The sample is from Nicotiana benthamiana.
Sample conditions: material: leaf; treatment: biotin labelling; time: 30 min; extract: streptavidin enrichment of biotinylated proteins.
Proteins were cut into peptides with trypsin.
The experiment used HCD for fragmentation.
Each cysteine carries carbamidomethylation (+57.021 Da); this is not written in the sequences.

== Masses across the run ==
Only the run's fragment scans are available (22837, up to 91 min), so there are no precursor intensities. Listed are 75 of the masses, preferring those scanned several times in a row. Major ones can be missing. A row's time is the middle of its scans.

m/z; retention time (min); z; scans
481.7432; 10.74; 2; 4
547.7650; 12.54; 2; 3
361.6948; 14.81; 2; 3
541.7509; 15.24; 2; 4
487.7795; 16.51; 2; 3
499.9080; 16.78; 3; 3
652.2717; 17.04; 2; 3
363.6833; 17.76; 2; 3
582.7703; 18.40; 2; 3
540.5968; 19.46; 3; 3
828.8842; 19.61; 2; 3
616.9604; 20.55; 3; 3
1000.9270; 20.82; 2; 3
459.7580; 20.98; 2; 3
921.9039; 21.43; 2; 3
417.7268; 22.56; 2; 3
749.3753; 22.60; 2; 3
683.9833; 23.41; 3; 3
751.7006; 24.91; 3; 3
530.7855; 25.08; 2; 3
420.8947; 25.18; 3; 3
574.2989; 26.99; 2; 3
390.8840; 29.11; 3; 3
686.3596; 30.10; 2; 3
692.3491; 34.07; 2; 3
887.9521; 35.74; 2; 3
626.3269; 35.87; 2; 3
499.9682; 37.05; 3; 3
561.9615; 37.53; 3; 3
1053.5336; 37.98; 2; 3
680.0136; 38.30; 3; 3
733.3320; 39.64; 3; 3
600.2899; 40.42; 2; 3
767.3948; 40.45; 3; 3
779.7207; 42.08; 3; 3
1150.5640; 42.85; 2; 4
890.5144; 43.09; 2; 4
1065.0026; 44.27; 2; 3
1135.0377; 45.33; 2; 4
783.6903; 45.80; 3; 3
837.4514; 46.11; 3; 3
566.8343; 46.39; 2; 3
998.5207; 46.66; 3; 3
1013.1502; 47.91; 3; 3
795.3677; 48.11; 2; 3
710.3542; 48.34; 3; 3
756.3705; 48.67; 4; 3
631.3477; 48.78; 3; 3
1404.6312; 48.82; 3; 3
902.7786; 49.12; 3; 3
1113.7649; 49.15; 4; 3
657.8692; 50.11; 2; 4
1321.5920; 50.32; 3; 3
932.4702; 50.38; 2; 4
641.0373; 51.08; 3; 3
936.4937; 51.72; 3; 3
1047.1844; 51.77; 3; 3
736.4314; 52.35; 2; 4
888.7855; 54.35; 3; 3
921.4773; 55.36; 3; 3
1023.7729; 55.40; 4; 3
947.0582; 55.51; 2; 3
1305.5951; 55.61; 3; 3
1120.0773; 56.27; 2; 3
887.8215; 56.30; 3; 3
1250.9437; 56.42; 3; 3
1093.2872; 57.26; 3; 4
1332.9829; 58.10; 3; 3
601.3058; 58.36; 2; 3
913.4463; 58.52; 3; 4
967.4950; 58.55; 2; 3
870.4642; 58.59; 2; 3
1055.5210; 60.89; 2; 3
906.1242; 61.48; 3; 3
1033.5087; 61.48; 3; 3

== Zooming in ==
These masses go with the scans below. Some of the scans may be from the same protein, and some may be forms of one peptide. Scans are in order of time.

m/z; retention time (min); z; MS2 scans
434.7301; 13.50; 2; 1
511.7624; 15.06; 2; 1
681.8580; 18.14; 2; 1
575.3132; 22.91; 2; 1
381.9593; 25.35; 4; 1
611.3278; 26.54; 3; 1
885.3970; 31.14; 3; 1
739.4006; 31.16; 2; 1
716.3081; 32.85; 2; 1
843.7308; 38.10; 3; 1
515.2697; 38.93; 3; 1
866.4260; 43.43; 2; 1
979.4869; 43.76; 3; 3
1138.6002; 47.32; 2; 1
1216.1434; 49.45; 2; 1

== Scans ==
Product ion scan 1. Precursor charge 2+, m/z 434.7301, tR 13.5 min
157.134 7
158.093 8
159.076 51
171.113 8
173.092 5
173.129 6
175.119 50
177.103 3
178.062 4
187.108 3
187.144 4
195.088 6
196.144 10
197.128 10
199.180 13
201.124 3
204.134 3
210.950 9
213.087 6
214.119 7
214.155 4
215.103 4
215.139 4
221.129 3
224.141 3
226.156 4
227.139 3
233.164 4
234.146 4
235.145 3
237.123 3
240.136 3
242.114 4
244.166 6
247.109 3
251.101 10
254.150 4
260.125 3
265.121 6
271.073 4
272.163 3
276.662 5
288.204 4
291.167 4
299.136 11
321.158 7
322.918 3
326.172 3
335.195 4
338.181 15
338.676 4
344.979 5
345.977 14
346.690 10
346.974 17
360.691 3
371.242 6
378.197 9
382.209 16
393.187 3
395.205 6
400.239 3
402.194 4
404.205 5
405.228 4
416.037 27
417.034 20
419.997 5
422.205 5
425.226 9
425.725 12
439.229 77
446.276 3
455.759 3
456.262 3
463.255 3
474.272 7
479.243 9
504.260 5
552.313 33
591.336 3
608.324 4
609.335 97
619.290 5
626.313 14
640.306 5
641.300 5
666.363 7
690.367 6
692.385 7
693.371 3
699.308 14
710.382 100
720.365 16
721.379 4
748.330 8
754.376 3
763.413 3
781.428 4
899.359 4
First choice: SATGITYR (confidence 99%)
Annotation:
158.093,y1-17
159.076,b2
171.113,internal-GI
173.092,internal-AT
175.119,y1
187.144,internal-IT-28
197.128,internal-IT-18
215.139,internal-IT
242.114,b3-18
254.150,internal-TGI-18
260.125,b3
272.163,internal-TGI
276.662,y4(2+)
299.136,b4-18
321.158,y2-17
338.181,y2
346.690,y6-18(2+)
382.209,y7-18(2+)
422.205,y3-17
425.725,precursor-18(2+)
439.229,y3
552.313,y4
609.335,y5
710.382,y6
763.413,y7-18

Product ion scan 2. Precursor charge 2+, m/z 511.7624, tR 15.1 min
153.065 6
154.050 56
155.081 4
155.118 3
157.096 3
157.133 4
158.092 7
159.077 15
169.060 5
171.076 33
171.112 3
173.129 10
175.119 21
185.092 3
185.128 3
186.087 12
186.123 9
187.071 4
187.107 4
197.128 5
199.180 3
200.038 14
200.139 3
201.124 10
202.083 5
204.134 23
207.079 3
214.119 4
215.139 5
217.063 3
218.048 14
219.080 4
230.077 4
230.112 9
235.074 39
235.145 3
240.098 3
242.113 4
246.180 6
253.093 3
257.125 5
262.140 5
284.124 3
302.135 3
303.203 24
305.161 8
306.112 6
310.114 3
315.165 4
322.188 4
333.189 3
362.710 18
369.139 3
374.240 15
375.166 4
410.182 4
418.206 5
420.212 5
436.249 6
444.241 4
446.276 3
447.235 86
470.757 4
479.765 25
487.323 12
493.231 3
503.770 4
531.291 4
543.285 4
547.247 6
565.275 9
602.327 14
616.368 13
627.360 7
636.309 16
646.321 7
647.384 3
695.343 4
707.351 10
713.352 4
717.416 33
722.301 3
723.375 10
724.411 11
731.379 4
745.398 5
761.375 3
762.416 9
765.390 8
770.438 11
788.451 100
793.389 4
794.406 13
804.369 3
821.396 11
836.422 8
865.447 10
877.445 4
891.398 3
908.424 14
First choice: SM[Oxidation]ATEIAGVK (confidence 99%)
Annotation:
171.076,b2-64
207.079,a2
217.063,b2-18
235.074,b2
242.113,b3-64
246.180,y2
284.124,internal-ATE-18
302.135,internal-ATE
303.203,y3
306.112,b3
374.240,y4
479.765,precursor-64(2+)
487.323,y5
616.368,y6
713.352,b8-64
717.416,y7
770.438,y8-18
788.451,y8
Probable co-eluting peptide: SAAASSMSALK [z=2] - b2 159.077, b3 230.112, y7 723.375, y8 794.406, y9 865.447

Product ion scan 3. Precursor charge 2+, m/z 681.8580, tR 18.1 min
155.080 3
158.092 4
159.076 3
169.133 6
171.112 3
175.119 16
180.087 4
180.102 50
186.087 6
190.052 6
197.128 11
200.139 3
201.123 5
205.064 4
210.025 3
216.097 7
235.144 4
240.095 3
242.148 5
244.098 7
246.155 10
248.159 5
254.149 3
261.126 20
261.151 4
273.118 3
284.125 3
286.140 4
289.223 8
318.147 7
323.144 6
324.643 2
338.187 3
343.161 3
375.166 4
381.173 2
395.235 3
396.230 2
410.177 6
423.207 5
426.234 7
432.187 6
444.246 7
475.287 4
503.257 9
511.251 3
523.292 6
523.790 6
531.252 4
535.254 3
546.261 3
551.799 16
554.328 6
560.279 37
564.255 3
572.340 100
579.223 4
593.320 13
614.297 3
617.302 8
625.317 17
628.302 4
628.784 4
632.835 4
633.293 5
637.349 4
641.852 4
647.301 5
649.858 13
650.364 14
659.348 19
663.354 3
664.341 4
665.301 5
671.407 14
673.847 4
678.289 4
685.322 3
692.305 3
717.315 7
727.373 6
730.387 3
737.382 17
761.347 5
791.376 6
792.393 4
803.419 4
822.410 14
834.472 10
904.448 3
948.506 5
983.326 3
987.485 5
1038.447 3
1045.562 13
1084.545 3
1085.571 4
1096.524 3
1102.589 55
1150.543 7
First choice: IM[Oxidation]GPNYVPGEK[Methyl]K (confidence 80%); else IM[Oxidation]GPNYVPGEKK[Methyl] (confidence 5%)
These differ only in where the modification sits.
Annotation, assuming the first:
197.128,b2-64
254.149,b3-64
261.126,b2
284.125,internal-PGE
289.223,y2
318.147,b3
375.166,internal-PNY
426.234,internal-PGEK[Methyl]
432.187,internal-GPNY
475.287,y4
523.292,y9(2+)
523.790,y9(2+) 13C
551.799,y10(2+)
554.328,y5-18
572.340,y5
593.320,y11-64(2+)
625.317,y11(2+)
649.858,precursor-64(2+)
650.364,precursor-64(2+) 13C
671.407,y6
692.305,b6
727.373,b7-64
791.376,b7
834.472,y7
948.506,y8
1045.562,y9
1085.571,y10-17
1102.589,y10

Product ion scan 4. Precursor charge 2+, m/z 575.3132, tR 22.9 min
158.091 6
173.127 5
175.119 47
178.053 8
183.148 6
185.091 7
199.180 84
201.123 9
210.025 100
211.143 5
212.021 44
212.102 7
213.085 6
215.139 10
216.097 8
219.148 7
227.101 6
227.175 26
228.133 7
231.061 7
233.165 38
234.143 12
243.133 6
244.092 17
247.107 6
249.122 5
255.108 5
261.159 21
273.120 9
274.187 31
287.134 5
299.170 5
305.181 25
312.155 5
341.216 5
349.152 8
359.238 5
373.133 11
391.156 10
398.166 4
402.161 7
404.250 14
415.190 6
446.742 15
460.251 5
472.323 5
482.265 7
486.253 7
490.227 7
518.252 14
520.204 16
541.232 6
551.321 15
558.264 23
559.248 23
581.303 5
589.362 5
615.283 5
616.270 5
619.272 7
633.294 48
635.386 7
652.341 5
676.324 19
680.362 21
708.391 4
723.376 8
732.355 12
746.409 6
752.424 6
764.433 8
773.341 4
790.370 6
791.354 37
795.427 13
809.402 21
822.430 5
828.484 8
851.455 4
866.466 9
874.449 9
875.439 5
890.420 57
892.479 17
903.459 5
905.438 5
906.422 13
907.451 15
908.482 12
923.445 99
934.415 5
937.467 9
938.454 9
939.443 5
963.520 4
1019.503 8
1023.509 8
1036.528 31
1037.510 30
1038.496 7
First choice: ILNEEFVASK (confidence 99%)
Annotation:
199.180,a2
227.175,b2
234.143,y2
305.181,y3
341.216,b3
373.133,internal-NEE
404.250,y4
520.204,internal-NEEF
551.321,y5
680.362,y6
809.402,y7
905.438,y8-18
906.422,y8-17
923.445,y8
1019.503,y9-17
1036.528,y9

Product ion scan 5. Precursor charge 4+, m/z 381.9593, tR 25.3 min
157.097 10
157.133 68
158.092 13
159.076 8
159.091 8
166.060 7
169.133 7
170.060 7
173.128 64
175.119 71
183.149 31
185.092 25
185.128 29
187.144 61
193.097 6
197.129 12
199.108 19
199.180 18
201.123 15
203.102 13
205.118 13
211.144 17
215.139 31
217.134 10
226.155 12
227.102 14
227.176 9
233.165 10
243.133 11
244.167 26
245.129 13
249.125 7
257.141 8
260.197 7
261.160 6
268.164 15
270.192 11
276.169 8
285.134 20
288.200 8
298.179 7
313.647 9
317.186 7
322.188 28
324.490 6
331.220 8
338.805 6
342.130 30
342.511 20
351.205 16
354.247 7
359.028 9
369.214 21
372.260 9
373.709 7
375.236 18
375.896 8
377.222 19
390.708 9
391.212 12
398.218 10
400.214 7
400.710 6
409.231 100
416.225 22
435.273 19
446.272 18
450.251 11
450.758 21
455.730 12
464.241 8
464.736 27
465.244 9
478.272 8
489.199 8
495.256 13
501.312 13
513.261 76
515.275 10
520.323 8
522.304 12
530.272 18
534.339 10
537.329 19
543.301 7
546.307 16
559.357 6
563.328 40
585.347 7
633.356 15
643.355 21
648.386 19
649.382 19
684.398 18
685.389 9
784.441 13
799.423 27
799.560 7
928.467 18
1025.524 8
First choice: AITTLPEDFKPHR (confidence 99%)
Annotation:
157.133,a2
158.092,y1-17
175.119,y1
185.128,b2
205.118,y3(2+)
268.164,b3-18
342.130,internal-PED
342.511,y8(3+)
369.214,b4-18
391.212,y6-18(2+)
400.214,y6(2+)
409.231,y3
455.730,y7-18(2+)
464.736,y7(2+)
489.199,internal-PEDF
513.261,y8(2+)
537.329,y4
684.398,y5
799.423,y6
928.467,y7
1025.524,y8

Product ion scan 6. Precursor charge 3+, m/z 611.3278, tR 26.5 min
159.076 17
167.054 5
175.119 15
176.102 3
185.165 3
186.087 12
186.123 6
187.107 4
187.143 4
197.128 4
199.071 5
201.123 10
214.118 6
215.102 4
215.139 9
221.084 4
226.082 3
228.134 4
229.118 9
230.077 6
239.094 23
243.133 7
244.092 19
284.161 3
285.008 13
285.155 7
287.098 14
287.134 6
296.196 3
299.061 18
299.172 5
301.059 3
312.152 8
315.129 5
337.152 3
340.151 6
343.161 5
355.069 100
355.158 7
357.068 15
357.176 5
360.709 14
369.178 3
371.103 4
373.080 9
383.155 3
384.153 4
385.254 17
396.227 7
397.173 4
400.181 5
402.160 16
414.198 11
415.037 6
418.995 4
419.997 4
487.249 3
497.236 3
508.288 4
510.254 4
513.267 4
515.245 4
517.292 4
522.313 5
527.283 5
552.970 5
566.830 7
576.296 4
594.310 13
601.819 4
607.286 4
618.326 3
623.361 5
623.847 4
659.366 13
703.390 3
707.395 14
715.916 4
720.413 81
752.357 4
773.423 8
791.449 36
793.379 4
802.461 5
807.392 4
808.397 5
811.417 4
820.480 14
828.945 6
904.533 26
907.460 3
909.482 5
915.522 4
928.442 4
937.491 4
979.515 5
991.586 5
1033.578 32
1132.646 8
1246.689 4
First choice: SAQDIANVELAPTHPIR (confidence 99%)
Annotation:
159.076,b2
175.119,y1
186.087,internal-AN
186.123,internal-NV-28
201.123,internal-DI-28
214.118,internal-NV
215.139,internal-EL-28
229.118,internal-DI
243.133,internal-EL
244.092,internal-QD
285.155,internal-ANV
287.134,b3
299.172,internal-IAN
315.129,internal-AQD
343.161,internal-NVE
357.176,internal-QDI
360.709,y6(2+)
384.153,b4-18
385.254,y3
396.227,y7(2+)
402.160,b4
414.198,internal-DIAN
487.249,a5
497.236,b5-18
508.288,y9-18(2+)
515.245,b5
517.292,y9(2+)
522.313,y4
566.830,y10(2+)
623.361,y5
623.847,y11(2+)
659.366,y12(2+)
703.390,y6-17
707.395,y13-17(2+)
720.413,y6
773.423,y14(2+)
791.449,y7
828.945,y15-17(2+)
904.533,y8
928.442,b9
1033.578,y9
1132.646,y10
1246.689,y11

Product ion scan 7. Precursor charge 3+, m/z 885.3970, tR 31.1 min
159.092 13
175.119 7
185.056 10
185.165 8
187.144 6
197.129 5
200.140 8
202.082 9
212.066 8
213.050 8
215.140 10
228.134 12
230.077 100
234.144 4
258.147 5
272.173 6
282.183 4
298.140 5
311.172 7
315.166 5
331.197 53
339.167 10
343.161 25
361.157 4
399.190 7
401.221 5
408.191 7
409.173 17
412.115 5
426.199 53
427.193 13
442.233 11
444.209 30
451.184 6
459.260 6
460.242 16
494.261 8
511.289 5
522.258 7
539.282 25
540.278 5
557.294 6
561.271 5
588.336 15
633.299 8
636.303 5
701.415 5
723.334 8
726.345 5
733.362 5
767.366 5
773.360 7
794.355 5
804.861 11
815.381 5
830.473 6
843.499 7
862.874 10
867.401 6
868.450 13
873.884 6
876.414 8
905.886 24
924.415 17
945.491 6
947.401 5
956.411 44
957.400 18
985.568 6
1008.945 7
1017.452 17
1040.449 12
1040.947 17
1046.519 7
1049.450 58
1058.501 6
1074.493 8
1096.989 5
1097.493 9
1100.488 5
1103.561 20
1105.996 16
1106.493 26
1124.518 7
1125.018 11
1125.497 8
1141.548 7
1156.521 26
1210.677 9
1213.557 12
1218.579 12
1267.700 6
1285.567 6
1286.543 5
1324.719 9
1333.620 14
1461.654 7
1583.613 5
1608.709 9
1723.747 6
First choice: DNLTLWTSDM[Oxidation]QDDGTDEIKEPSK (confidence 99%)
Annotation:
159.092,W immonium
187.144,internal-LT-28
197.129,internal-LT-18
200.140,internal-NL-28
202.082,a2
212.066,b2-18
213.050,b2-17
215.140,internal-LT
228.134,internal-NL
230.077,b2
234.144,y2
258.147,internal-KE
315.166,a3
331.197,y3
343.161,b3
401.221,internal-TLW
426.199,b4-18
442.233,y4-18
444.209,b4
460.242,y4
539.282,b5-18
557.294,b5
588.336,y5
701.415,y6
726.345,b6-17
804.861,y14(2+)
830.473,y7
873.884,y16-64(2+)
905.886,y16(2+)
924.415,y17-64(2+)
945.491,y8
947.401,y17-18(2+)
956.411,y17(2+)
1017.452,y18-64(2+)
1040.449,y18-18(2+)
1040.947,y18-17(2+)
1049.450,y18(2+)
1096.989,y19-18(2+)
1097.493,y19-17(2+)
1103.561,y10
1105.996,y19(2+)
1106.493,y19(2+) 13C
1124.518,y20-64(2+)
1125.018,y20-64(2+) 13C
1156.521,y20(2+)
1218.579,y11
1333.620,y12
1461.654,y13
1608.709,y14
1723.747,y15

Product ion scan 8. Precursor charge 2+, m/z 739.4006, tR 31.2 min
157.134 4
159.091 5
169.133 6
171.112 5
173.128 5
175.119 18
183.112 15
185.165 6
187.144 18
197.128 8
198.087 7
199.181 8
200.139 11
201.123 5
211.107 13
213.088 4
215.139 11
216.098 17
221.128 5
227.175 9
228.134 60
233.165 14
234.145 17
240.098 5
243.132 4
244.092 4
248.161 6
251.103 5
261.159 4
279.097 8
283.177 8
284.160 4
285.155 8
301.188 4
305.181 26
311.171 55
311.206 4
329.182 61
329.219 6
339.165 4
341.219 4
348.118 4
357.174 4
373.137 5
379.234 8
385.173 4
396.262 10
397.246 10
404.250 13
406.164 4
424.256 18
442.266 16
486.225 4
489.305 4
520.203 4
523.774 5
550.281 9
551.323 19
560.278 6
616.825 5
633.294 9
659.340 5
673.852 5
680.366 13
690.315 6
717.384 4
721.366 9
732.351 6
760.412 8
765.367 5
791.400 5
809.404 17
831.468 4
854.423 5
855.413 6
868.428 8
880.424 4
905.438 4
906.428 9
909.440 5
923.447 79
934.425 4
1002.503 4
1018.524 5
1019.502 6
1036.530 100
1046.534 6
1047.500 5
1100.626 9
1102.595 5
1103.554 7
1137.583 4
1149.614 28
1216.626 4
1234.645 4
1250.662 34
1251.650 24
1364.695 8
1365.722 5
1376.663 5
Compared with scan 4, the neutral mass is about 328.17 Da heavier. Shared peaks include scan 4's y2, y3, y4, y5, y6, y7, y8 and y9.
First choice: INTILNEEFVASK (confidence 99%)
Annotation:
171.112,internal-VA
187.144,internal-TI-28
197.128,internal-TI-18
198.087,internal-NT-18
199.181,internal-IL-28
200.139,a2
211.107,b2-17
215.139,internal-TI
216.098,internal-NT
227.175,internal-IL
228.134,b2
234.145,y2
244.092,internal-NE
301.188,a3
305.181,y3
311.171,b3-18
329.182,b3
339.165,internal-LNE-18
341.219,internal-ILN
357.174,internal-LNE
373.137,internal-NEE
404.250,y4
406.164,internal-EEF
424.256,b4-18
442.266,b4
520.203,internal-NEEF
551.323,y5
616.825,y11-18(2+)
673.852,y12-18(2+)
680.366,y6
791.400,y7-18
809.404,y7
905.438,y8-18
906.428,y8-17
923.447,y8
1018.524,y9-18
1019.502,y9-17
1036.530,y9
1149.614,y10
1250.662,y11
1364.695,y12

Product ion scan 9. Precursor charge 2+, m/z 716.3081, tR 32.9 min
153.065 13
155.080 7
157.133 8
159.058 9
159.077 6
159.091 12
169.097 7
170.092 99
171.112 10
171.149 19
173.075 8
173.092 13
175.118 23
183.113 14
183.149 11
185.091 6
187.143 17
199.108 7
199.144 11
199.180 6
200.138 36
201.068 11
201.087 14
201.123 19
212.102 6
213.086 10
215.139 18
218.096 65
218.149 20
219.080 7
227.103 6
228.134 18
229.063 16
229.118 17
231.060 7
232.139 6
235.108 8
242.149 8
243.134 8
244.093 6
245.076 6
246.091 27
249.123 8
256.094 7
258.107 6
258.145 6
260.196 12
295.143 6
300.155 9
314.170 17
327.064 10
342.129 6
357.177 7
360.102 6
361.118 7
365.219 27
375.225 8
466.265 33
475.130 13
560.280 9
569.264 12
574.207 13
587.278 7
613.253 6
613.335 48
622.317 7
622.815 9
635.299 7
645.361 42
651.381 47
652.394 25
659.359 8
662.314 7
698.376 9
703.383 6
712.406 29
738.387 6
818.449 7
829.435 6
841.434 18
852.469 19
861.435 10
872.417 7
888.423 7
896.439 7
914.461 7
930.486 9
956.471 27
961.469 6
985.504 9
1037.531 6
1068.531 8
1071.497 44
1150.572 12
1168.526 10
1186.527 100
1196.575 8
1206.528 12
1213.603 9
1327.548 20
First choice: NMDDDEVFTFAK (confidence 99%)
Annotation:
200.138,y2-18
201.123,y2-17
218.096,a2
218.149,y2
229.063,b2-17
246.091,b2
360.102,internal-DDE
361.118,b3
365.219,y3
466.265,y4
475.130,internal-DDDE
613.335,y5
712.406,y6
956.471,y8
1071.497,y9
1168.526,y10-18
1186.527,y10

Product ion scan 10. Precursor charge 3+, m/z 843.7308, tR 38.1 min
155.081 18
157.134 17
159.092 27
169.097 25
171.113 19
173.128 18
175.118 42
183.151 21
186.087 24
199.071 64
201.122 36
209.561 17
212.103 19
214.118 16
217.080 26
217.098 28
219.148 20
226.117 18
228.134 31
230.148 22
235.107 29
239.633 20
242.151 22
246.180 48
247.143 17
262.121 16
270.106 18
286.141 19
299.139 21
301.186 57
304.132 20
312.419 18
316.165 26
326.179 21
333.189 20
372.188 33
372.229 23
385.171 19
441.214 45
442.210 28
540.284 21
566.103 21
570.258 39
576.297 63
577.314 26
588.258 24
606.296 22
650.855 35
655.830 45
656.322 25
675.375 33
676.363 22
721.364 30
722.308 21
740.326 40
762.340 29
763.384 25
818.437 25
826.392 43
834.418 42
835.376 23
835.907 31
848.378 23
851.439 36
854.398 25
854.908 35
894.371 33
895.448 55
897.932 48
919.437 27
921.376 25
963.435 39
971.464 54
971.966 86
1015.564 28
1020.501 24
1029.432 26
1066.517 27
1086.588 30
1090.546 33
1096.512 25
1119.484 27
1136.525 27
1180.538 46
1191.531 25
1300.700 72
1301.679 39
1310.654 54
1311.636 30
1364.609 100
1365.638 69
First choice: [Gln->pyro-Glu]-QIFSEFSGGTKPGDEAGYVGTGDVK (confidence 90%)
Annotation:
246.180,y2
372.188,b3
441.214,b4-18
570.258,b5-18
576.297,y6
588.258,b5
675.375,y7
854.398,y18(2+)
895.448,y9
897.932,y19(2+)
971.464,y20(2+)
971.966,y20(2+) 13C
1364.609,y14

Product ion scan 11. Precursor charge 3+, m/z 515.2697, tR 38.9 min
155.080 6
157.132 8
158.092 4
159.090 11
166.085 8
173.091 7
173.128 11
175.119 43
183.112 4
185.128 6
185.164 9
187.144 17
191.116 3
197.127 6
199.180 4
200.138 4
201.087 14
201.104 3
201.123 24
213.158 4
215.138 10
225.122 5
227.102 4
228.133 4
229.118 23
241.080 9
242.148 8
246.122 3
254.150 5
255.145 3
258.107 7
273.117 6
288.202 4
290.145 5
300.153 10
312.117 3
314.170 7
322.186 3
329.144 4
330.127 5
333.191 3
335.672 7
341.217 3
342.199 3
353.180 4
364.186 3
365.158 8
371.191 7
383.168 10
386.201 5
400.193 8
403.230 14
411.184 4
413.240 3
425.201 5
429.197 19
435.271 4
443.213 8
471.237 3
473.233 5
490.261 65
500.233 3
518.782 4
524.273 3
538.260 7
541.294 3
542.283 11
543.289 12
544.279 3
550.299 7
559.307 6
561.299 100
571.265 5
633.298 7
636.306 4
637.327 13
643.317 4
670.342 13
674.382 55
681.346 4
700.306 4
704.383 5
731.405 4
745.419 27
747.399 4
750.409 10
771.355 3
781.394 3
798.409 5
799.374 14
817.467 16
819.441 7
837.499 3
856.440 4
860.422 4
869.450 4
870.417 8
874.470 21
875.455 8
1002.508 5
First choice: VEAELQEALAS[Formyl]LDK (confidence 60%); else VEAELQEALASLDK[Formyl] (confidence 25%)
These differ only in where the modification sits.
Annotation, assuming the first:
201.123,a2
229.118,b2
300.153,b3
312.117,internal-EAE-18
314.170,internal-AEL
329.144,internal-QEA
330.127,internal-EAE
353.180,internal-ELQ-18
371.191,internal-ELQ
411.184,b4-18
413.240,internal-LAS[Formyl]L
429.197,b4
443.213,internal-EAEL
473.233,y4-17
500.233,internal-ELQE
524.273,b5-18
542.283,b5
561.299,y5
670.342,b6
674.382,y6
745.419,y7
799.374,b7
856.440,y8-18
870.417,b8
1002.508,y9

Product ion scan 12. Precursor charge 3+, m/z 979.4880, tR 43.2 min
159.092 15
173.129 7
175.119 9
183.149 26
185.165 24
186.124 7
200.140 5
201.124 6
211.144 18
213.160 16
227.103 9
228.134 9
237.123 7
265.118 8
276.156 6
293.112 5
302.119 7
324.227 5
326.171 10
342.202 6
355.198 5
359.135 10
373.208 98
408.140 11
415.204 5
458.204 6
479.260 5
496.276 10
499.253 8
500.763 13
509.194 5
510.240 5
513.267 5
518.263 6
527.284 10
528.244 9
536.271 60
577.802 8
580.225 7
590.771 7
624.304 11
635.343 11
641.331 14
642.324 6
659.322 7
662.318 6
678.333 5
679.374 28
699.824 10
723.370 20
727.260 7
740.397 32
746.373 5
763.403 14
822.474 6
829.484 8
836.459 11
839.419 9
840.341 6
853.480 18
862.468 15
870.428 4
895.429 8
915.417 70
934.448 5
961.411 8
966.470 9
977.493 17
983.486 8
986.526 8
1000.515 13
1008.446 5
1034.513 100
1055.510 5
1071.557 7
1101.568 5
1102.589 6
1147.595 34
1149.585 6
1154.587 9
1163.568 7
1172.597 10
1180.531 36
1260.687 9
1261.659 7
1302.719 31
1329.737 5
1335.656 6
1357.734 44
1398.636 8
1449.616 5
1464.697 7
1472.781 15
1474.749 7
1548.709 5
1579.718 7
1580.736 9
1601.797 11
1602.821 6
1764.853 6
First choice: VIENANVIM[Oxidation]ATYEDPLLGDVQVYPEK (confidence 99%)
Annotation:
183.149,internal-PL-28
185.165,a2
200.140,internal-VQ-28
211.144,internal-PL
213.160,b2
227.103,internal-PE
228.134,internal-VQ
237.123,internal-TY-28
265.118,internal-TY
276.156,y2
293.112,internal-YE
324.227,internal-PLL
326.171,internal-DPL
342.202,b3
355.198,y3-18
373.208,y3
408.140,internal-YED
496.276,internal-PLLGD
518.263,y4-18
527.284,b5
536.271,y4
624.304,b6-17
635.343,y5
641.331,b6
679.374,y12(2+)
723.370,b7-17
740.397,b7
746.373,y6-17
763.403,y6
836.459,b8-17
853.480,b8
862.468,y7
977.493,y8
983.486,b9-17
1000.515,b9
1034.513,y9
1071.557,b10
1147.595,y10
1154.587,b11-18
1172.597,b11
1260.687,y11
1335.656,b12
1357.734,y12
1464.697,b13
1472.781,y13
1579.718,b14
1601.797,y14
1764.853,y15

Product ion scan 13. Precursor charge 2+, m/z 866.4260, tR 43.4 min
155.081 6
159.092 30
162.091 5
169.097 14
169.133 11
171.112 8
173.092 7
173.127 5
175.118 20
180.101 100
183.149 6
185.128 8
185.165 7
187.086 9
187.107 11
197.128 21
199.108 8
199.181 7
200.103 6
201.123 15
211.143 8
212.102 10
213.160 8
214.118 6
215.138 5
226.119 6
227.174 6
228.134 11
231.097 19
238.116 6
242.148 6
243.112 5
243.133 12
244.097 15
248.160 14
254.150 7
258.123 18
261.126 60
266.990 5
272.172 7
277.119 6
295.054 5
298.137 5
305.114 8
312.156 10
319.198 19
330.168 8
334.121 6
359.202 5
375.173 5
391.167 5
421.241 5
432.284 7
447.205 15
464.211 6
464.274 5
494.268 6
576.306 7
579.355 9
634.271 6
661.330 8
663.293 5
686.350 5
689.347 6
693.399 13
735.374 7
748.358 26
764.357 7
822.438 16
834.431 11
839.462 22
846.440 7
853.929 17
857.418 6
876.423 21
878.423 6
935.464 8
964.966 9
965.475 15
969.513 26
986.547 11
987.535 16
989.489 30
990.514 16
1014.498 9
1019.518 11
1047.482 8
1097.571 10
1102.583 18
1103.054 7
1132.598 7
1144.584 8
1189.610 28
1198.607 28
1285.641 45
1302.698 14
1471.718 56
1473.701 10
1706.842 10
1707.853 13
First choice: LM[Oxidation]WSTQFENFLATK (confidence 99%)
Annotation:
159.092,W immonium
197.128,b2-64
243.112,b2-18
248.160,y2
261.126,b2
319.198,y3
432.284,y4
447.205,b3
464.211,internal-STQF
579.355,y5
693.399,y6
822.438,y7
834.431,precursor-64(2+)
857.418,precursor-18(2+)
969.513,y8
1097.571,y9
1198.607,y10
1285.641,y11
1471.718,y12

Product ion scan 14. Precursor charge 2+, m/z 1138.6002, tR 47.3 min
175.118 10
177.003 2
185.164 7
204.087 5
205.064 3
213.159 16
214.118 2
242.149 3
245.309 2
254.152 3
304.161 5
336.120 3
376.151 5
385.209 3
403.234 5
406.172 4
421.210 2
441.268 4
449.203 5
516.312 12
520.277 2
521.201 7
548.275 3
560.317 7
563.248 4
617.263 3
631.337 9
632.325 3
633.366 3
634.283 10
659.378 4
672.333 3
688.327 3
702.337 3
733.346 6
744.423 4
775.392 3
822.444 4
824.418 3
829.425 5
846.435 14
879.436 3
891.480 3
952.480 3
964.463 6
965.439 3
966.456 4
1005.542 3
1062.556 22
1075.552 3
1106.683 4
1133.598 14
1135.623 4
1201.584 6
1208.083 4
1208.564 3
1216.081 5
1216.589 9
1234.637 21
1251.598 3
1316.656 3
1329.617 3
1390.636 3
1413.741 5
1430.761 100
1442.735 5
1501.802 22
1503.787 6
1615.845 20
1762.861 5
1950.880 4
First choice: IVLDGYNAPVTAGNFIDLVER (confidence 99%)
Annotation:
175.118,y1
185.164,a2
213.159,b2
304.161,y2
336.120,internal-DGY
385.209,internal-VLDG
403.234,y3
406.172,internal-GYNA
441.268,b4
449.203,internal-LDGY
516.312,y4
631.337,y5
744.423,y6
775.392,b7
846.435,b8
891.480,y7
1005.542,y8
1062.556,y9
1133.598,y10
1234.637,y11
1413.741,y13-17
1430.761,y13
1501.802,y14
1615.845,y15

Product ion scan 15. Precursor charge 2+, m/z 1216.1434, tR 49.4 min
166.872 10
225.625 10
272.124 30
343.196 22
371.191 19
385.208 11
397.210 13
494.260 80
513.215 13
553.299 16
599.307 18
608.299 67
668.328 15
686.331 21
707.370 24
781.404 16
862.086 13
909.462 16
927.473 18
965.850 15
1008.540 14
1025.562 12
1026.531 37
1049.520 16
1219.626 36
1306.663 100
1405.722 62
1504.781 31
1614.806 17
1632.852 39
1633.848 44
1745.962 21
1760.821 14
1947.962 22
First choice: VGDVIDSIQVVSGLDNLVNPSYK (confidence 99%)
Annotation:
272.124,b3
343.196,a4
371.191,b4
385.208,internal-GDVI
397.210,y3
494.260,y4
599.307,b6
608.299,y5
668.328,b7-18
686.331,b7
707.370,y6
781.404,b8-18
909.462,b9-18
927.473,b9
1008.540,b10-18
1026.531,b10
1049.520,y9
1219.626,y11
1306.663,y12
1405.722,y13
1504.781,y14
1632.852,y15
1633.848,y15 13C
1745.962,y16

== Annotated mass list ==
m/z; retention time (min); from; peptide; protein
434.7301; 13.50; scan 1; SATGITYR; 1,4-alpha-glucan branching enzyme (A0A1U7XZG9)
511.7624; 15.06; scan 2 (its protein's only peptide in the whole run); SM[Oxidation]ATEIAGVK; Uncharacterized protein LOC107786283 (A0A1S3ZG17) (rests on one peptide)
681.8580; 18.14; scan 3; IM[Oxidation]GPNYVPGEK[Methyl]K (site uncertain); Elongation factor 2 (A0A1U7YHJ7)
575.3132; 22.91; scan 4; ILNEEFVASK; 2-oxoglutarate dehydrogenase, mitochondrial (A0A1U7YGN8)
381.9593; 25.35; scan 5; AITTLPEDFKPHR; 2-oxoglutarate dehydrogenase, mitochondrial (A0A1U7YGN8)
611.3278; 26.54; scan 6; SAQDIANVELAPTHPIR; a variant or close relative of 14-3-3-like protein C (P93343)
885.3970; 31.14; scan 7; DNLTLWTSDM[Oxidation]QDDGTDEIKEPSK; a variant or close relative of 14-3-3-like protein C (P93343)
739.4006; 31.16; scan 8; INTILNEEFVASK; 2-oxoglutarate dehydrogenase, mitochondrial (A0A1U7YGN8)
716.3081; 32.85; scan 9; NMDDDEVFTFAK; pyridoxal 5'-phosphate synthase (glutamine hydrolyzing) (A0A1U7YLK6)
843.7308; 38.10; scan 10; [Gln->pyro-Glu]-QIFSEFSGGTKPGDEAGYVGTGDVK; a variant or close relative of 2-oxoglutarate dehydrogenase, mitochondrial (A0A1U7YGN8)
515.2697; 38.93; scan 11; VEAELQEALAS[Formyl]LDK (site uncertain); ATP synthase subunit b', chloroplastic-like (A0A1U7W864)
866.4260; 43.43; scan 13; LM[Oxidation]WSTQFENFLATK; 2-oxoglutarate dehydrogenase, mitochondrial (A0A1U7YGN8)
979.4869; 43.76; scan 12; VIENANVIM[Oxidation]ATYEDPLLGDVQVYPEK; Elongation factor 2 (A0A1U7YHJ7)
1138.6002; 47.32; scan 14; IVLDGYNAPVTAGNFIDLVER; peptidylprolyl isomerase (A0A1U7XKK2)
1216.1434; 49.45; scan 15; VGDVIDSIQVVSGLDNLVNPSYK; peptidylprolyl isomerase (A0A1U7XKK2)

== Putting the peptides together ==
- Scans 3 and 12: 2 peptides of Elongation factor 2 (LOC104247157, A0A1U7YHJ7, Nicotiana sylvestris). These scans cover residues 181-206 and 411-422 of its 850 residues.
- Scans 4, 5, 8, 10 and 13: 5 peptides of 2-oxoglutarate dehydrogenase, mitochondrial (LOC104244628, A0A1U7YGN8, Nicotiana sylvestris) or of its close relatives.
- Scans 6 and 7: 2 peptides of 14-3-3-like protein C (P93343, Nicotiana tabacum) or of its close relatives.
- Scans 14 and 15: 2 peptides of peptidylprolyl isomerase (LOC104237661, A0A1U7XKK2, Nicotiana sylvestris). These scans cover residues 274-294 and 426-448 of its 451 residues.